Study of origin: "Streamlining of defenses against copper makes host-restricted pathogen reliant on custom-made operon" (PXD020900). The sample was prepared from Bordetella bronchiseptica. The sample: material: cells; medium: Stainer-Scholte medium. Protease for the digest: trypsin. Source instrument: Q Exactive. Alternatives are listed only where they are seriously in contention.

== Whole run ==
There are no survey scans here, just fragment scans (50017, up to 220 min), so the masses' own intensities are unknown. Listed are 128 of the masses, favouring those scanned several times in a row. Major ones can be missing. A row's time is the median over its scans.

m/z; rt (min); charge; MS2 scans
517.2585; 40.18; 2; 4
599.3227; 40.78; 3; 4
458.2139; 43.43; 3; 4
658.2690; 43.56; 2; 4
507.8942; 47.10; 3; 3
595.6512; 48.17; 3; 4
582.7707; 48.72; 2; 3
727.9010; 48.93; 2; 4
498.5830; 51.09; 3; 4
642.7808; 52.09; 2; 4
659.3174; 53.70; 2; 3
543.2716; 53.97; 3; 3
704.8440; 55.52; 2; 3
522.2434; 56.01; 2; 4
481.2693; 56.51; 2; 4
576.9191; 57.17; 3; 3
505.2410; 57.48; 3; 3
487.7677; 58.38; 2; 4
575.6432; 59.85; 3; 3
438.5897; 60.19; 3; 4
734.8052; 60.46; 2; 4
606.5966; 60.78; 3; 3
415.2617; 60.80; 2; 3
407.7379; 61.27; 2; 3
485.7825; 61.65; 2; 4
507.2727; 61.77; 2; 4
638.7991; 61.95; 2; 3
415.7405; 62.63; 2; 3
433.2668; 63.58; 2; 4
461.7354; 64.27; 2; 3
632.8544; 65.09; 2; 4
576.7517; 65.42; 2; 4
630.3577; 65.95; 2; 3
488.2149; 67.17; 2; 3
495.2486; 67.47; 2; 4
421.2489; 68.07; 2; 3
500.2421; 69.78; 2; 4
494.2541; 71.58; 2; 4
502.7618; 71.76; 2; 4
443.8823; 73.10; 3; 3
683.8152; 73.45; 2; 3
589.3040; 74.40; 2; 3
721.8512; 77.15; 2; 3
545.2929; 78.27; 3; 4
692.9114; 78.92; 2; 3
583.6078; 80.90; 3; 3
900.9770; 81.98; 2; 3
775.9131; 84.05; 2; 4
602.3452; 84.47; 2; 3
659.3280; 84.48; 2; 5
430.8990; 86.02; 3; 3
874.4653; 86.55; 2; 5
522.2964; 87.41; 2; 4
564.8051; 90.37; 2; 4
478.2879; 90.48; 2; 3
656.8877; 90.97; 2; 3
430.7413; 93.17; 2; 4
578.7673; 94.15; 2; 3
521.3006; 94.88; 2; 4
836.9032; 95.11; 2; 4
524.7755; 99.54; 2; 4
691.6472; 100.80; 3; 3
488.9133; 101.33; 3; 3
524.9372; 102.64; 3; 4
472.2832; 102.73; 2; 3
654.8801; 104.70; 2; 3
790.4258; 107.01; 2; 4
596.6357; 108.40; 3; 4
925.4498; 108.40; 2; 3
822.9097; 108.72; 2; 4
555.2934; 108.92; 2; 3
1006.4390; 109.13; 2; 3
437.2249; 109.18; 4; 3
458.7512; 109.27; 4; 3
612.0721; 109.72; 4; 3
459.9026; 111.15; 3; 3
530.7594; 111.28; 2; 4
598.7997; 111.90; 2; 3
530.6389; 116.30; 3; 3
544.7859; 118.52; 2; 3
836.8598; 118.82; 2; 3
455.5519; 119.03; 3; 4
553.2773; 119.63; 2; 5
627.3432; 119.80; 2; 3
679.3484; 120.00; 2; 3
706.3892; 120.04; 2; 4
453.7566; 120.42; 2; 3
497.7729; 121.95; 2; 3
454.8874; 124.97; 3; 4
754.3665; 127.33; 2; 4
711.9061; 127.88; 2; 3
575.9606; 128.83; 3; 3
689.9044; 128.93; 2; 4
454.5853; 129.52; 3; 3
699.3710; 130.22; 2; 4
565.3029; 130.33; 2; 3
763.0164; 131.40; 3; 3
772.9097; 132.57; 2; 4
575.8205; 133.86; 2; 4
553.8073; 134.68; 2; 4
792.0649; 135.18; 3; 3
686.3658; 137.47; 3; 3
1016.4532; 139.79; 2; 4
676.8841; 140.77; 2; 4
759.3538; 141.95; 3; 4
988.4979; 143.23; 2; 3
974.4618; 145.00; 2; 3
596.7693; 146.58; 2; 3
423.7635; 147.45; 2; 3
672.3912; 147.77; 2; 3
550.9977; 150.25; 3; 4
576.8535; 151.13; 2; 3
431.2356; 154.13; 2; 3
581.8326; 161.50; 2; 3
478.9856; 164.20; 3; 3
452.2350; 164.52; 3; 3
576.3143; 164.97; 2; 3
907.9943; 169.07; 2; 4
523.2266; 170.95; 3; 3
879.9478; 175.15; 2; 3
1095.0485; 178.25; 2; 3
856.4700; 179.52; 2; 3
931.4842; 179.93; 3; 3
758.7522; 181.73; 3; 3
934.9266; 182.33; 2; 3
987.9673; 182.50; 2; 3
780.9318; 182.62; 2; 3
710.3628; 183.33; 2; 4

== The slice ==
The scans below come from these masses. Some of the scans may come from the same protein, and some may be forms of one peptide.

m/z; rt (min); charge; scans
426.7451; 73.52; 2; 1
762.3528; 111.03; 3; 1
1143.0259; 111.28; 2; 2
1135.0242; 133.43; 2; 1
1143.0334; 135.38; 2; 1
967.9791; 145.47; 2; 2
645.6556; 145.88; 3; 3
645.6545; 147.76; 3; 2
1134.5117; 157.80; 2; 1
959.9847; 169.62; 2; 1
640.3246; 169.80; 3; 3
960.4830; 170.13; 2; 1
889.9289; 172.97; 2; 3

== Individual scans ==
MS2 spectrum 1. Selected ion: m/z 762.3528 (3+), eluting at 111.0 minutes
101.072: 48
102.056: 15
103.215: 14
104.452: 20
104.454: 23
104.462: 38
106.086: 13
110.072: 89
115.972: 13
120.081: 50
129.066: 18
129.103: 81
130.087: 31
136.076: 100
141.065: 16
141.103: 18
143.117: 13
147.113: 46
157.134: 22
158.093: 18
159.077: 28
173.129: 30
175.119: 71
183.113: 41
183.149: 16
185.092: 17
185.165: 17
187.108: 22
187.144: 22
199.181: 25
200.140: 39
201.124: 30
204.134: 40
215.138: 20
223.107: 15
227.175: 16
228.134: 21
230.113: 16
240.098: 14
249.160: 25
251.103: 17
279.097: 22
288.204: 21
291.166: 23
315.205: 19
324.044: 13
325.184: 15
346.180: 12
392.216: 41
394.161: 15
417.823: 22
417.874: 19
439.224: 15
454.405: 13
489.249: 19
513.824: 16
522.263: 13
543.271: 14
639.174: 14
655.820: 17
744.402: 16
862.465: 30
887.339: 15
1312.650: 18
Annotated peaks:
  101.07 a1
  129.10 y1-H2O
  130.09 y1-NH3
  147.11 y1
  187.11 y2-NH3
  200.14 a2
  204.13 y2
  228.13 b2
  291.17 y3
  392.22 y4
  439.22 b4-NH3
  862.47 y8
Leading candidate: QVDLM[Oxidation]C[Carbamidomethyl]DQTTNTTQQITSGK
Confidence: highly likely, 90%

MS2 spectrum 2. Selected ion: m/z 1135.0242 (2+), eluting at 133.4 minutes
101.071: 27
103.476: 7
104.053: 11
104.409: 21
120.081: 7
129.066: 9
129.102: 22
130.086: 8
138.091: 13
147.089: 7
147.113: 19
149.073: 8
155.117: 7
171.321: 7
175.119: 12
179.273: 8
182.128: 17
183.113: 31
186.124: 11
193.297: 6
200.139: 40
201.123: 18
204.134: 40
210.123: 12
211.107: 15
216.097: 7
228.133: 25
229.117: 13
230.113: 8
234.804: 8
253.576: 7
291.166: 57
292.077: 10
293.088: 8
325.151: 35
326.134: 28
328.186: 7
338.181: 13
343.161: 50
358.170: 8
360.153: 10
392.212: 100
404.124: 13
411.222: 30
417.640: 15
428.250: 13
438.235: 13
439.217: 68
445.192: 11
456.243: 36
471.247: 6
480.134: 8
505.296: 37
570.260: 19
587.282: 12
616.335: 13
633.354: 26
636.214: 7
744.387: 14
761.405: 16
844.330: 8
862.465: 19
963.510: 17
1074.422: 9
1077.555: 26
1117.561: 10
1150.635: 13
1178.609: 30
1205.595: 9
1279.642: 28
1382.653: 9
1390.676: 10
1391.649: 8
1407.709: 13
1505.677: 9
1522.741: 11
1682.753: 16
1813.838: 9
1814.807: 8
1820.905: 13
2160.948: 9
Compared with scan 1, the neutral mass is about 16.00 Da lighter. Recurring here: that scan's b2, y1, y2, y3, y4 and y8.
Annotated peaks:
  101.07 a1
  104.05 imm(M)
  129.10 y1-H2O
  130.09 y1-NH3
  147.11 y1
  186.12 y2-H2O
  200.14 a2
  201.12 internal DL-CO
  204.13 y2
  210.12 b2-H2O
  211.11 b2-NH3
  216.10 internal TN
  228.13 b2
  229.12 internal DL
  230.11 internal QT
  291.17 y3
  292.08 internal MC[Carbamidomethyl]
  325.15 b3-H2O
  326.13 b3-NH3
  328.19 internal VDL
  343.16 b3
  358.17 internal TQQ
  392.21 y4
  404.12 internal C[Carbamidomethyl]DQ
  428.25 a4
  438.24 b4-H2O
  439.22 b4-NH3
  456.24 b4
  505.30 y5
  570.26 b5-NH3
  587.28 b5
  616.34 y6-NH3
  633.35 y6
  744.39 y7-NH3
  761.41 y7
  844.33 b7-H2O
  862.47 y8
  963.51 y9
  1074.42 b9-NH3
  1077.56 y10
  1178.61 y11
  1279.64 y12
  1390.68 y13-NH3
  1407.71 y13
  1522.74 y14
  1682.75 y15
Leading candidate: QVDLMC[Carbamidomethyl]DQTTNTTQQITSGK
Confidence: almost certain, 99%

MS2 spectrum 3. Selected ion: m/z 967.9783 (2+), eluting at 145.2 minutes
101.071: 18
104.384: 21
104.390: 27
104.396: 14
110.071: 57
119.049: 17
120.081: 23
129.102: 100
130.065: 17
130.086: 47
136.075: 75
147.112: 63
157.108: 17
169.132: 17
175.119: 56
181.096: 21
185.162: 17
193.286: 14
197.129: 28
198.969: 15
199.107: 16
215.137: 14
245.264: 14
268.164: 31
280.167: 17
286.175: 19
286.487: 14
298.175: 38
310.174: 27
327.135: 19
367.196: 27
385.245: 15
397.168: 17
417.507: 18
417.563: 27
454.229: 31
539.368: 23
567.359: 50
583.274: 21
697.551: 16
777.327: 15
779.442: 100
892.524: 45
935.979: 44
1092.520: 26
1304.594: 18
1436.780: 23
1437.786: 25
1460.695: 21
Annotated peaks:
  129.10 y1-H2O
  130.09 y1-NH3
  136.08 imm(Y)
  147.11 y1
  280.17 internal VPT-H2O
  298.18 internal VPT
  310.17 y2
  367.20 y3
  454.23 y4
  539.37 a5
  567.36 b5
  583.27 y5
  779.44 b7
  892.52 b8
  935.98 p-CH4SO++
  1092.52 y10-CH4SO
  1304.59 y12-CH4SO
Leading candidate: RVPTLPDLPTM[Oxidation]DESGYK
Confidence: almost certain, 99%

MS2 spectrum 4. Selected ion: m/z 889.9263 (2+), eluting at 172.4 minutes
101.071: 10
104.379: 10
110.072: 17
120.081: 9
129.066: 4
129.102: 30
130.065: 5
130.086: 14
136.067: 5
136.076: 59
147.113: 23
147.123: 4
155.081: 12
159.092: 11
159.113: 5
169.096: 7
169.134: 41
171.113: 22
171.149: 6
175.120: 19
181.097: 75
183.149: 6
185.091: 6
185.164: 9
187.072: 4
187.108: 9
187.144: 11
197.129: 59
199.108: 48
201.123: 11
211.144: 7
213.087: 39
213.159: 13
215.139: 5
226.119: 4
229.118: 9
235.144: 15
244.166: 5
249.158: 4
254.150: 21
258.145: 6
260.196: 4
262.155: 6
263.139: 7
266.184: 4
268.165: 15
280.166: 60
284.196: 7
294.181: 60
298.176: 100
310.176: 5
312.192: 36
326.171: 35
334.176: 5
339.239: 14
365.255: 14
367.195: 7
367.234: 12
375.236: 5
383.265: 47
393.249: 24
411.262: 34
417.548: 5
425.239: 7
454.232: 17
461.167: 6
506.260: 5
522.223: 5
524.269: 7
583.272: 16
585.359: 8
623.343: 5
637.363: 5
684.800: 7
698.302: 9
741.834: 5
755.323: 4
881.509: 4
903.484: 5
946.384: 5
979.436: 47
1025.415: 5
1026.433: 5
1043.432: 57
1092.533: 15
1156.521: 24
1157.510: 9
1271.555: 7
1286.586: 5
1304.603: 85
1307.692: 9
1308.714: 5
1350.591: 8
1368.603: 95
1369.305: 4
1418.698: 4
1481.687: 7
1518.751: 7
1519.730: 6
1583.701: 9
Relative to scan 3, the neutral mass is about 156.10 Da lighter. The peaks in common include scan 3's y1, y2, y3, y4 and y5. Shifted by that mass: scan 3's b5 to 411.26 (b4 here), b7 to 623.34 (b6 here).
Annotated peaks:
  129.10 y1-H2O
  130.09 y1-NH3
  136.08 imm(Y)
  147.11 y1
  169.13 a2
  171.11 internal PT-CO
  181.10 internal PT-H2O
  183.15 internal LP-CO
  185.09 internal PD-CO
  187.14 internal TL-CO
  197.13 b2
  199.11 internal PT
  201.12 internal DL-CO
  211.14 internal LP
  213.09 internal PD
  215.14 internal TL
  229.12 internal DL
  280.17 b3-H2O
  294.18 internal PTL-H2O
  298.18 b3
  310.18 y2
  312.19 internal PTL
  326.17 internal LPD
  367.20 y3
  383.27 a4
  393.25 b4-H2O
  411.26 b4
  454.23 y4
  461.17 internal PTM[Oxidation]D
  522.22 y9++
  524.27 internal PTLPD
  583.27 y5
  623.34 b6
  684.80 y12++
  698.30 y6
  946.38 y8
  979.44 y9-CH4SO
  1025.42 y9-H2O
  1043.43 y9
  1156.52 y10
  1271.56 y11
  1304.60 y12-CH4SO
  1350.59 y12-H2O
  1368.60 y12
  1481.69 y13
Leading candidate: VPTLPDLPTM[Oxidation]DESGYK
Confidence: almost certain, 99%

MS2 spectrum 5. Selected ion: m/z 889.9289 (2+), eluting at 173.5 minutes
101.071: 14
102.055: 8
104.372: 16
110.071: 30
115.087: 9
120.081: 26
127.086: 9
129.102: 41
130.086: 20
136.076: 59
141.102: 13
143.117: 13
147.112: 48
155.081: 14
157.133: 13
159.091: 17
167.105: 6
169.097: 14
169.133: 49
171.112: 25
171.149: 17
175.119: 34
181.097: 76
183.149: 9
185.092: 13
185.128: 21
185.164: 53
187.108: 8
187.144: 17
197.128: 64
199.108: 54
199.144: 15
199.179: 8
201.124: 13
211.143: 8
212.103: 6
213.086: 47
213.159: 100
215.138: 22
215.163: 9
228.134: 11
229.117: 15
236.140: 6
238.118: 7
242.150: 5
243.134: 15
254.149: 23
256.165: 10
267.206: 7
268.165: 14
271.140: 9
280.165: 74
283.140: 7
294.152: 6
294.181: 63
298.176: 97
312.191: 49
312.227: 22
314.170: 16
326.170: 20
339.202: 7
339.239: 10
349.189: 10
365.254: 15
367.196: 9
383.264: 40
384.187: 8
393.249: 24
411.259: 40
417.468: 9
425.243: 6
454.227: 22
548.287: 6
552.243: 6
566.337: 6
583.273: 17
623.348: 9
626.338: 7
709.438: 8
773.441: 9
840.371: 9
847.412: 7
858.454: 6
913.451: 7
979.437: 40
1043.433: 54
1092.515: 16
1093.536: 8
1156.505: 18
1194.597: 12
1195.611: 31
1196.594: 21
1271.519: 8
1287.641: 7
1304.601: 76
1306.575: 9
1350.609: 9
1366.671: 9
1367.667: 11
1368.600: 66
Same precursor as scan 4. Shared peaks include scan 4's b6, y1, y3, y4, y5, y9, y10 and y12.
Annotated peaks:
  102.06 imm(E)
  129.10 y1-H2O
  130.09 y1-NH3
  136.08 imm(Y)
  147.11 y1
  169.13 a2
  197.13 b2
  280.17 b3-H2O
  294.18 internal PTL-H2O
  298.18 b3
  312.19 internal PTL
  326.17 internal LPD
  349.19 y3-H2O
  367.20 y3
  383.26 a4
  393.25 b4-H2O
  411.26 b4
  454.23 y4
  583.27 y5
  623.35 b6
  979.44 y9-CH4SO
  1043.43 y9
  1092.52 y10-CH4SO
  1156.51 y10
  1196.59 b11
  1304.60 y12-CH4SO
  1350.61 y12-H2O
  1368.60 y12
Leading candidate: VPTLPDLPTM[Oxidation]DESGYK
Confidence: almost certain, 99%

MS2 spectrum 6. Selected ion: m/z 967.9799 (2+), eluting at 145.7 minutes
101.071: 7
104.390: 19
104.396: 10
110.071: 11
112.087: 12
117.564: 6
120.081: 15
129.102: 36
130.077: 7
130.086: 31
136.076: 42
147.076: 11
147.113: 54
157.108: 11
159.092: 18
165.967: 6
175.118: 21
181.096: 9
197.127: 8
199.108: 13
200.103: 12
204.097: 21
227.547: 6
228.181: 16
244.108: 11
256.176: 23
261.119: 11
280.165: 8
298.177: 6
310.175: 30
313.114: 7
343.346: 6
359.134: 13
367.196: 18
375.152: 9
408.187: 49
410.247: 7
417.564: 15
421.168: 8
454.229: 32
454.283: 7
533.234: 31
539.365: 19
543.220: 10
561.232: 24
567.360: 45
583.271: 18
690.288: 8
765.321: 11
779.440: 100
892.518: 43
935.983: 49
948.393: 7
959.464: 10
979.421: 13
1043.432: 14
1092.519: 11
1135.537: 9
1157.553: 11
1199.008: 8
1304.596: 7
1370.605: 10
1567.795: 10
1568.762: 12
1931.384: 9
Same precursor as scan 3. The peaks in common include scan 3's b5, b7, b8, y1, y2, y3, y4 and y5.
Annotated peaks:
  112.09 imm(R-NH3)
  129.10 y1-H2O
  130.09 y1-NH3
  136.08 imm(Y)
  147.11 y1
  181.10 internal PT-H2O
  197.13 internal VP
  199.11 internal PT
  228.18 a2
  256.18 b2
  280.17 internal VPT-H2O
  298.18 internal VPT
  310.18 y2
  367.20 y3
  454.23 y4
  539.37 a5
  567.36 b5
  583.27 y5
  779.44 b7
  892.52 b8
  935.98 p-CH4SO++
  959.46 p-NH3++
  1043.43 y9
  1092.52 y10-CH4SO
  1304.60 y12-CH4SO
  1568.76 b14
Leading candidate: RVPTLPDLPTM[Oxidation]DESGYK
Confidence: almost certain, 99%

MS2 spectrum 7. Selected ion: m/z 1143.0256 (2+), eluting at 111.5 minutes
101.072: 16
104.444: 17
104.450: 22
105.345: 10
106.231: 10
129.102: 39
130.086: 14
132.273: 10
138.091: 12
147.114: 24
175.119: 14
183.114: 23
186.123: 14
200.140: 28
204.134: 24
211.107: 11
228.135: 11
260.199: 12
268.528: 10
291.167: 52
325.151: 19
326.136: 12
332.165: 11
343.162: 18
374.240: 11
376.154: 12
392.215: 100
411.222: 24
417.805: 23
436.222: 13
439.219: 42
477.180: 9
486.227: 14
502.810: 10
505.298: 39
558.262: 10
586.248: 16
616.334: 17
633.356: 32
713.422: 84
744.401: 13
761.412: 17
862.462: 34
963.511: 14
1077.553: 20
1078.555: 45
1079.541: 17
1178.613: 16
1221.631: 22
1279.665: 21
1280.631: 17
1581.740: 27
The same neutral mass as scan 1, at another charge. The peaks in common include that scan's b2, y1, y2, y3, y4 and y8.
Annotated peaks:
  101.07 a1
  129.10 y1-H2O
  130.09 y1-NH3
  147.11 y1
  186.12 y2-H2O
  200.14 a2
  204.13 y2
  211.11 b2-NH3
  228.14 b2
  291.17 y3
  325.15 b3-H2O
  326.14 b3-NH3
  343.16 b3
  376.15 internal DLM[Oxidation]
  392.22 y4
  439.22 b4-NH3
  505.30 y5
  586.25 b5-NH3
  616.33 y6-NH3
  633.36 y6
  761.41 y7
  862.46 y8
  963.51 y9
  1077.55 y10
  1178.61 y11
  1279.67 y12
Leading candidate: QVDLM[Oxidation]C[Carbamidomethyl]DQTTNTTQQITSGK
Confidence: almost certain, 99%

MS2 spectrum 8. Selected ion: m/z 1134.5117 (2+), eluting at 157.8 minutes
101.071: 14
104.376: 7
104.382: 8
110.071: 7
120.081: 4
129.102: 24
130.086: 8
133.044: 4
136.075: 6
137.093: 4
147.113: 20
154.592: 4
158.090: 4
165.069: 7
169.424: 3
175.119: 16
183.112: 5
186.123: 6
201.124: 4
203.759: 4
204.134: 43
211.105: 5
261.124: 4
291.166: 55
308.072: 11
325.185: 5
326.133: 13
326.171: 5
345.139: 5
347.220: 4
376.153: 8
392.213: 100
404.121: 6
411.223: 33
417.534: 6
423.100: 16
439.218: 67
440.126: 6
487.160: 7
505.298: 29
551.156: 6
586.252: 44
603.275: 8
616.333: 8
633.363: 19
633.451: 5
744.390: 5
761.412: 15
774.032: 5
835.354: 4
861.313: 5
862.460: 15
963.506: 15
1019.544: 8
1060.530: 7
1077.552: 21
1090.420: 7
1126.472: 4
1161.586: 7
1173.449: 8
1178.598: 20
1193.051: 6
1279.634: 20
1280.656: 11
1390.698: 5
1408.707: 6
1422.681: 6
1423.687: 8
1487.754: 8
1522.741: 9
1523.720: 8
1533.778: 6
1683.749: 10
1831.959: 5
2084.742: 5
Relative to scan 1, this peptide measures about 17.03 Da lighter. Recurring here: scan 1's y1, y2, y3, y4 and y8. Moved by the same mass: scan 1's b2 to 211.11.
Annotated peaks:
  101.07 imm(Q)
  129.10 y1-H2O
  130.09 y1-NH3
  133.04 imm(C(cam))
  147.11 y1
  183.11 a2
  186.12 y2-H2O
  204.13 y2
  211.11 b2
  291.17 y3
  308.07 internal M[Oxidation]C[Carbamidomethyl]
  326.13 b3
  345.14 internal DQT
  376.15 internal DLM[Oxidation]
  392.21 y4
  404.12 internal C[Carbamidomethyl]DQ
  411.22 a4
  423.10 internal M[Oxidation]C[Carbamidomethyl]D
  439.22 b4
  505.30 y5
  551.16 internal M[Oxidation]C[Carbamidomethyl]DQ
  586.25 b5
  616.33 y6-NH3
  633.36 y6
  744.39 y7-NH3
  761.41 y7
  861.31 b7
  862.46 y8
  963.51 y9
  1060.53 y10-NH3
  1077.55 y10
  1090.42 b9
  1161.59 y11-NH3
  1173.45 b10-H2O
  1178.60 y11
  1279.63 y12
  1390.70 y13-NH3
  1522.74 y14
Leading candidate: [Gln->pyro-Glu]-QVDLM[Oxidation]C[Carbamidomethyl]DQTTNTTQQITSGK
Confidence: almost certain, 99%

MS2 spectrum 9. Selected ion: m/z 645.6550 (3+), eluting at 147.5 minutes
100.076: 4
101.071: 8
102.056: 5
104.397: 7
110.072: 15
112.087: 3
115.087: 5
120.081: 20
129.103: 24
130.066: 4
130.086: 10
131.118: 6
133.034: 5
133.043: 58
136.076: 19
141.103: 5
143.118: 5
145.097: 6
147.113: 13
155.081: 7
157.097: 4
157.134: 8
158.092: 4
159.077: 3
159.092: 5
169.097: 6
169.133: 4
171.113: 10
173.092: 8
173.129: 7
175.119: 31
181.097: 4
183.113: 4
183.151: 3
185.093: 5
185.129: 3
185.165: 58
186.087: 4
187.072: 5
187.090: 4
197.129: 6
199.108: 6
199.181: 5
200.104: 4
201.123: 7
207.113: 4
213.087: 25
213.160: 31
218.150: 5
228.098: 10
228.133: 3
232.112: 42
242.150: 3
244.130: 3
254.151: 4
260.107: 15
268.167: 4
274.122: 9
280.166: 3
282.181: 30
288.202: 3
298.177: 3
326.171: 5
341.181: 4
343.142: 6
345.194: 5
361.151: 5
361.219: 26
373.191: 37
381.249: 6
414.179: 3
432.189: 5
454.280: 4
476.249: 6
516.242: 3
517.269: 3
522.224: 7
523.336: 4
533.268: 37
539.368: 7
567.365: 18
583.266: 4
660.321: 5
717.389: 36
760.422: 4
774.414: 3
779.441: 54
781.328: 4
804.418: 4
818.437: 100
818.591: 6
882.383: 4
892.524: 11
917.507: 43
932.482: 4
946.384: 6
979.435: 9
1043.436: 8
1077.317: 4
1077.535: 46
The same neutral mass as scan 3, at another charge, but 2 min later. Shared peaks include scan 3's b5, b7, b8, y1 and y5.
Annotated peaks:
  102.06 imm(E)
  112.09 imm(R-NH3)
  120.08 b2-NH3++
  129.10 y1-H2O
  130.09 y1-NH3
  136.08 imm(Y)
  147.11 y1
  454.28 b4
  522.22 y9++
  539.37 a5
  567.37 b5
  583.27 y5
  779.44 b7
  882.38 y8-CH4SO
  892.52 b8
  946.38 y8
  979.44 y9-CH4SO
  1043.44 y9
Leading candidate: RVPTLPDLPTM[Oxidation]DESGYK
Confidence: highly likely, 90%

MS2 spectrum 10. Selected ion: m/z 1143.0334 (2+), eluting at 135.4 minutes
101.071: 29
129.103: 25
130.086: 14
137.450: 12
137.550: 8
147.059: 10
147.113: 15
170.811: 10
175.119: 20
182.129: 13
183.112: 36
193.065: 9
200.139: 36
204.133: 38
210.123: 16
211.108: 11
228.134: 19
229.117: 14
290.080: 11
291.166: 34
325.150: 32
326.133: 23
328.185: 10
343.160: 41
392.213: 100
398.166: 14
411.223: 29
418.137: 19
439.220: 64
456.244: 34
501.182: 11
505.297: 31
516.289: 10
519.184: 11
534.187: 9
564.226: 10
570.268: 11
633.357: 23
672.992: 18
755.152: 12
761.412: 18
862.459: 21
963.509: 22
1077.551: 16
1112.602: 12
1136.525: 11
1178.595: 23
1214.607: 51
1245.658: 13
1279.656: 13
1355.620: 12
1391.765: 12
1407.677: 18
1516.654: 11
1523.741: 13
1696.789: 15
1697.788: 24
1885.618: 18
Same precursor as scan 7, but 24 min later. Shared peaks include scan 7's y5, y6, y7, y8, y9, y10, y11 and y12.
Annotated peaks:
  101.07 a1
  129.10 y1-H2O
  130.09 y1-NH3
  147.11 y1
  200.14 a2
  204.13 y2
  210.12 b2-H2O
  211.11 b2-NH3
  228.13 b2
  229.12 internal DL
  291.17 y3
  325.15 b3-H2O
  326.13 b3-NH3
  328.19 internal VDL
  343.16 b3
  392.21 y4
  439.22 b4-NH3
  456.24 b4
  505.30 y5
  633.36 y6
  761.41 y7
  862.46 y8
  963.51 y9
  1077.55 y10
  1178.60 y11
  1279.66 y12
Leading candidate: QVDLM[Oxidation]C[Carbamidomethyl]DQTTNTTQQITSGK
Confidence: highly likely, 90%

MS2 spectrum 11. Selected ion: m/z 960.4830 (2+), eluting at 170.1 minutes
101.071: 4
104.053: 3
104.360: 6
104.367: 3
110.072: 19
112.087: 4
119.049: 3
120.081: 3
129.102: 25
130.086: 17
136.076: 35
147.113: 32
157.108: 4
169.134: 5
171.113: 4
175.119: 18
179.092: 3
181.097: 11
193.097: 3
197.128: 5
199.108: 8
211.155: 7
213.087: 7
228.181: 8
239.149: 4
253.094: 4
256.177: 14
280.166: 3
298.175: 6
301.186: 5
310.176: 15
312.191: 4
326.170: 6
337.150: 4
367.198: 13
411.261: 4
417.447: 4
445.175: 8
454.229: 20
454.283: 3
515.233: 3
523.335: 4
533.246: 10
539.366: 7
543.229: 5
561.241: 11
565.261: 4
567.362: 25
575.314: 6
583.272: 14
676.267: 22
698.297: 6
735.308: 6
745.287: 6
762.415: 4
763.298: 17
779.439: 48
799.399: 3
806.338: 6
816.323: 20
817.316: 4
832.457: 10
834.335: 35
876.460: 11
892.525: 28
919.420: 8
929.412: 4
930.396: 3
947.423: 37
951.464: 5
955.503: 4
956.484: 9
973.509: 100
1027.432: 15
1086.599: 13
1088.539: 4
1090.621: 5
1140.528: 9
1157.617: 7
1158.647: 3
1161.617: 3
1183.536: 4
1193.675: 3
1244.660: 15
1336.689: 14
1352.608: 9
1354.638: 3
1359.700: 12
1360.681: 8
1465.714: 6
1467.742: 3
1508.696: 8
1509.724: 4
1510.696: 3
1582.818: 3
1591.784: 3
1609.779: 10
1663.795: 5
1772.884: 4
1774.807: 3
Annotated peaks:
  104.05 imm(M)
  112.09 imm(R-NH3)
  129.10 y1-H2O
  130.09 y1-NH3
  136.08 imm(Y)
  147.11 y1
  228.18 a2
  239.15 b2-NH3
  256.18 b2
  280.17 internal VPT-H2O
  298.18 internal VPT
  310.18 y2
  312.19 internal PTL
  326.17 internal LPD
  367.20 y3
  411.26 internal VPTL
  445.18 internal PTMD
  454.23 y4
  454.28 b4
  539.37 a5
  565.26 y5-H2O
  567.36 b5
  583.27 y5
  698.30 y6
  762.42 b7-NH3
  779.44 b7
  892.53 b8
  930.40 y8
  951.46 p-NH3++
  1027.43 y9
  1090.62 b10
  1140.53 y10
  1336.69 b12
  1352.61 y12
  1465.71 b13
  1591.78 b15-H2O
  1609.78 b15
  1663.80 y15
Leading candidate: RVPTLPDLPTMDESGYK with an M+1 precursor
Confidence: almost certain, 99%

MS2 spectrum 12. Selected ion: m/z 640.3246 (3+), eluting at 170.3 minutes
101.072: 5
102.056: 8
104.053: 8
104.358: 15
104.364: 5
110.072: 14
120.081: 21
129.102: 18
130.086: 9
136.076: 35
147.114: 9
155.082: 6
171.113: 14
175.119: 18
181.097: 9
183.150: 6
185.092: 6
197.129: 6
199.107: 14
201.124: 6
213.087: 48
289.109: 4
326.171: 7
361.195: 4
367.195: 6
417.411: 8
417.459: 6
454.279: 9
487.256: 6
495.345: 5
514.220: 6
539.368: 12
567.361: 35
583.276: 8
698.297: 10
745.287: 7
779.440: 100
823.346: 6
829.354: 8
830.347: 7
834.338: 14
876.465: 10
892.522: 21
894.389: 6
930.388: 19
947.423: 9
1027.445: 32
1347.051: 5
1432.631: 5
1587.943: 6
Compared with scan 3, this peptide measures about 15.99 Da lighter. The peaks in common include that scan's b5, b7, b8, y1, y3 and y5.
Annotated peaks:
  102.06 imm(E)
  104.05 imm(M)
  129.10 y1-H2O
  130.09 y1-NH3
  136.08 imm(Y)
  147.11 y1
  171.11 internal PT-CO
  181.10 internal PT-H2O
  185.09 internal PD-CO
  197.13 internal VP
  199.11 internal PT
  213.09 internal PD
  326.17 internal LPD
  367.20 y3
  454.28 b4
  514.22 y9++
  539.37 a5
  567.36 b5
  583.28 y5
  698.30 y6
  779.44 b7
  829.35 y7
  892.52 b8
  930.39 y8
  1027.45 y9
Leading candidate: RVPTLPDLPTMDESGYK
Confidence: almost certain, 99%

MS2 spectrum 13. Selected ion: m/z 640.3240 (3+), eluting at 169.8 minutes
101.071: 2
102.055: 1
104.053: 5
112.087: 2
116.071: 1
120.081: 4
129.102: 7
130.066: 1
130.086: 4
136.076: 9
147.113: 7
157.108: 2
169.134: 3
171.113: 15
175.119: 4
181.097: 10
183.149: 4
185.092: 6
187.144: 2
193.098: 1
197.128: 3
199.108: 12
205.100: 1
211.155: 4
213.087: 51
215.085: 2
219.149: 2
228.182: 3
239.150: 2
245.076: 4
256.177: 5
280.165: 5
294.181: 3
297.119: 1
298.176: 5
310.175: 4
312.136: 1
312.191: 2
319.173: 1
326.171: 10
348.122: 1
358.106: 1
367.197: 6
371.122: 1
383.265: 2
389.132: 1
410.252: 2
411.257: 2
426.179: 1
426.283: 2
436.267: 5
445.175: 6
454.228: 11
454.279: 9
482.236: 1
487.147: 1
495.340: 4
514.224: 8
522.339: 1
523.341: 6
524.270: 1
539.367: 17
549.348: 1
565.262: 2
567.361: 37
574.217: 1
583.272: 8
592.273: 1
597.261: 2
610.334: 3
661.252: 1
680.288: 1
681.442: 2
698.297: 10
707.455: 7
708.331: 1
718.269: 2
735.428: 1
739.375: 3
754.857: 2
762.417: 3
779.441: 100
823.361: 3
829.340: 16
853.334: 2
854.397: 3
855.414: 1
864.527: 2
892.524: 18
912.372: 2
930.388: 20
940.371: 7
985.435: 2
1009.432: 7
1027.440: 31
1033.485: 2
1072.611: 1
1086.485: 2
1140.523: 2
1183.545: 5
The same precursor as scan 12. Shared peaks include that scan's y1, y3, y5, y6, y7, y8, y9 and y9++.
Annotated peaks:
  102.06 imm(E)
  104.05 imm(M)
  112.09 imm(R-NH3)
  120.08 b2-NH3++
  129.10 y1-H2O
  130.09 y1-NH3
  136.08 imm(Y)
  147.11 y1
  169.13 internal VP-CO
  171.11 internal PT-CO
  181.10 internal PT-H2O
  185.09 internal PD-CO
  197.13 internal VP
  199.11 internal PT
  213.09 internal PD
  228.18 a2
  239.15 b2-NH3
  245.08 internal DE
  256.18 b2
  280.17 internal VPT-H2O
  294.18 internal PTL-H2O
  298.18 internal VPT
  310.18 y2
  312.19 internal PTL
  326.17 internal LPD
  348.12 internal TMD
  367.20 y3
  389.13 internal DESG
  411.26 internal VPTL
  426.28 a4
  436.27 b4-H2O
  445.18 internal PTMD
  454.23 y4
  454.28 b4
  514.22 y9++
  524.27 internal PTLPD
  539.37 a5
  549.35 b5-H2O
  565.26 y5-H2O
  567.36 b5
  574.22 internal PTMDE
  583.27 y5
  661.25 internal PTMDES
  680.29 y6-H2O
  698.30 y6
  762.42 b7-NH3
  779.44 b7
  829.34 y7
  864.53 a8
  892.52 b8
  912.37 y8-H2O
  930.39 y8
  1009.43 y9-H2O
  1027.44 y9
  1072.61 b10-H2O
  1140.52 y10
Leading candidate: RVPTLPDLPTMDESGYK
Confidence: almost certain, 99%

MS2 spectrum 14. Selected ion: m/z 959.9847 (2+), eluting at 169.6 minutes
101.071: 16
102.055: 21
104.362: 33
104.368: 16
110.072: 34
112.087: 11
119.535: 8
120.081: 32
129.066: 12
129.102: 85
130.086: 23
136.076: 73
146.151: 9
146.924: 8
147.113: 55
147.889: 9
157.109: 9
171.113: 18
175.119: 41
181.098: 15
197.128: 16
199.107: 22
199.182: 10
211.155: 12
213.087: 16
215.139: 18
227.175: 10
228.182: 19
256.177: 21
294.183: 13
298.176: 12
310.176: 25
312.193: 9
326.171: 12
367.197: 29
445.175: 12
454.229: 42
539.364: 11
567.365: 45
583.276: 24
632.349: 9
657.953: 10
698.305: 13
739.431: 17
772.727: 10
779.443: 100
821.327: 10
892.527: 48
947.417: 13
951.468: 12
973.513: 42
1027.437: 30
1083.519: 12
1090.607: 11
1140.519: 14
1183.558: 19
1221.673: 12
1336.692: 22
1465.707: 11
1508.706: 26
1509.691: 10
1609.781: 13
The same neutral mass as scan 12, at another charge. Shared peaks include scan 12's b5, b7, b8, y1, y3, y5, y6 and y9.
Annotated peaks:
  102.06 imm(E)
  112.09 imm(R-NH3)
  129.10 y1-H2O
  130.09 y1-NH3
  136.08 imm(Y)
  147.11 y1
  171.11 internal PT-CO
  181.10 internal PT-H2O
  197.13 internal VP
  199.11 internal PT
  213.09 internal PD
  215.14 internal TL
  228.18 a2
  256.18 b2
  294.18 internal PTL-H2O
  298.18 internal VPT
  310.18 y2
  312.19 internal PTL
  326.17 internal LPD
  367.20 y3
  445.18 internal PTMD
  454.23 y4
  539.36 a5
  567.37 b5
  583.28 y5
  698.31 y6
  779.44 b7
  892.53 b8
  951.47 p-NH3++
  1027.44 y9
  1090.61 b10
  1140.52 y10
  1221.67 b11
  1336.69 b12
  1465.71 b13
  1609.78 b15
Leading candidate: RVPTLPDLPTMDESGYK
Confidence: almost certain, 99%

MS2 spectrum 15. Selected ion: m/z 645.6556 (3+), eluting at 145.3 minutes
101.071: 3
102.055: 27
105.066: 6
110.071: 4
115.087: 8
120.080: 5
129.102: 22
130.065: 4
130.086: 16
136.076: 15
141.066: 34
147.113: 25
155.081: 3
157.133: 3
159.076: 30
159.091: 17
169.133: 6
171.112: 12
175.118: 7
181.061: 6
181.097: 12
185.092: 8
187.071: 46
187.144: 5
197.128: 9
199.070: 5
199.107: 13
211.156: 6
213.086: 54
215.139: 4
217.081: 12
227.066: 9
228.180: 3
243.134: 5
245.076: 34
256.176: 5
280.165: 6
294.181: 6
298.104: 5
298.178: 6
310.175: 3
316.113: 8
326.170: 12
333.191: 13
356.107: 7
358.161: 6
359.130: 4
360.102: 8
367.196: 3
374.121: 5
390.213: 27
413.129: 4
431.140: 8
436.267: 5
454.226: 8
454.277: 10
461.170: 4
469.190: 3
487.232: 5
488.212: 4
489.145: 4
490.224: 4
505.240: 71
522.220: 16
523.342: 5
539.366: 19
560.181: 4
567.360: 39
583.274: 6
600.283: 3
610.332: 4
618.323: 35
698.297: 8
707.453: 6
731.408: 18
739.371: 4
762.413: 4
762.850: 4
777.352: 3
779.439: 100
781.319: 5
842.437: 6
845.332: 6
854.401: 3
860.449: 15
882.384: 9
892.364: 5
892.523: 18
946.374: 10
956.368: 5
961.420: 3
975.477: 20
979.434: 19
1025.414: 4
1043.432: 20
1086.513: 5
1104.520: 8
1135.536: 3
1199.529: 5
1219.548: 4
Same neutral mass as scan 6, in a different charge state and at about the same time. Recurring here: scan 6's b7, b8, y1, y2, y3, y4, y5 and y9.
Annotated peaks:
  102.06 imm(E)
  120.08 b2-NH3++
  129.10 y1-H2O
  130.09 y1-NH3
  136.08 imm(Y)
  147.11 y1
  228.18 a2
  256.18 b2
  280.17 internal VPT-H2O
  298.18 internal VPT
  310.18 y2
  326.17 internal LPD
  367.20 y3
  436.27 b4-H2O
  454.23 y4
  454.28 b4
  461.17 internal PTM[Oxidation]D
  490.22 y9-CH4SO++
  522.22 y9++
  539.37 a5
  567.36 b5
  583.27 y5
  610.33 b11-H2O++
  698.30 y6
  762.41 b7-NH3
  779.44 b7
  845.33 y7
  882.38 y8-CH4SO
  892.52 b8
  946.37 y8
  979.43 y9-CH4SO
  1025.41 y9-H2O
  1043.43 y9
Leading candidate: RVPTLPDLPTM[Oxidation]DESGYK
Confidence: almost certain, 99%

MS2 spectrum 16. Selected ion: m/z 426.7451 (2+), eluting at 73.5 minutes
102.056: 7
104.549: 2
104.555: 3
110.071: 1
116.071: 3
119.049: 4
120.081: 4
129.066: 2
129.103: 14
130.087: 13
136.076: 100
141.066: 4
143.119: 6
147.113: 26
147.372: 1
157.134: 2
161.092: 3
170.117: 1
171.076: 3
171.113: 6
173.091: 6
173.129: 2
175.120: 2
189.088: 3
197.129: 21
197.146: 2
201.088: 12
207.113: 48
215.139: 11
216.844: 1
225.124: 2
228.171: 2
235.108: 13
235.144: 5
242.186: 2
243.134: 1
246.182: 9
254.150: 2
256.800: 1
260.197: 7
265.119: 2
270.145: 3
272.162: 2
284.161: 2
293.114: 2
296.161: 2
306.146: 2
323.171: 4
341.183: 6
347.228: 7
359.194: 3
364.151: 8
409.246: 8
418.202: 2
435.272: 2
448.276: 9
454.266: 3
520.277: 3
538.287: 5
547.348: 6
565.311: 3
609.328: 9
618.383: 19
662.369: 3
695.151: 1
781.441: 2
Annotated peaks:
  129.10 y1-H2O
  130.09 y1-NH3
  136.08 imm(Y)
  143.12 internal AV-CO
  147.11 y1
  161.09 internal TS-CO
  171.08 internal TS-H2O
  171.11 internal AV
  189.09 internal TS
  207.11 a2
  235.11 b2
  242.19 y2-H2O
  254.15 internal AVT-H2O
  260.20 y2
  272.16 internal AVT
  306.15 b3
  347.23 y3
  359.19 internal AVTS
  448.28 y4
  547.35 y5
  618.38 y6
  781.44 y7
Leading candidate: AYAVTSLK
Confidence: almost certain, 99%

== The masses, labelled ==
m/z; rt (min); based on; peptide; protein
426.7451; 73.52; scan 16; AYAVTSLK; Tripartite tricarboxylate transporter family receptor (A0ABR4RB56)
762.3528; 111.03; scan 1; QVDLM[Oxidation]C[Carbamidomethyl]DQTTNTTQQITSGK; Tripartite tricarboxylate transporter family receptor (A0ABR4RB56)
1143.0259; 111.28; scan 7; QVDLM[Oxidation]C[Carbamidomethyl]DQTTNTTQQITSGK; Tripartite tricarboxylate transporter family receptor (A0ABR4RB56)
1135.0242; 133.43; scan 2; QVDLMC[Carbamidomethyl]DQTTNTTQQITSGK; Tripartite tricarboxylate transporter family receptor (A0ABR4RB56)
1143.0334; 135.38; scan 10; QVDLM[Oxidation]C[Carbamidomethyl]DQTTNTTQQITSGK; Tripartite tricarboxylate transporter family receptor (A0ABR4RB56)
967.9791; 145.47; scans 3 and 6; RVPTLPDLPTM[Oxidation]DESGYK; Tripartite tricarboxylate transporter family receptor (A0ABR4RB56)
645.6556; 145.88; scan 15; RVPTLPDLPTM[Oxidation]DESGYK; Tripartite tricarboxylate transporter family receptor (A0ABR4RB56)
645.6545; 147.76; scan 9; RVPTLPDLPTM[Oxidation]DESGYK; Tripartite tricarboxylate transporter family receptor (A0ABR4RB56)
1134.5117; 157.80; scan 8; [Gln->pyro-Glu]-QVDLM[Oxidation]C[Carbamidomethyl]DQTTNTTQQITSGK; Tripartite tricarboxylate transporter family receptor (A0ABR4RB56)
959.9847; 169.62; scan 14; RVPTLPDLPTMDESGYK; Tripartite tricarboxylate transporter family receptor (A0ABR4RB56)
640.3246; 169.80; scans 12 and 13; RVPTLPDLPTMDESGYK; Tripartite tricarboxylate transporter family receptor (A0ABR4RB56)
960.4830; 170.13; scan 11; RVPTLPDLPTMDESGYK with an M+1 precursor; Tripartite tricarboxylate transporter family receptor (A0ABR4RB56)
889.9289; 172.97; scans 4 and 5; VPTLPDLPTM[Oxidation]DESGYK; Tripartite tricarboxylate transporter family receptor (A0ABR4RB56)

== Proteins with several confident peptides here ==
- Scans 1, 2, 3, 4, 5, 6, 7, 8, 9, 10, 11, 12, 13, 14, 15 and 16: 4 peptides of Tripartite tricarboxylate transporter family receptor (L490_3794, A0ABR4RB56). These scans cover residues 198-217 and 220-244 of its 325 residues.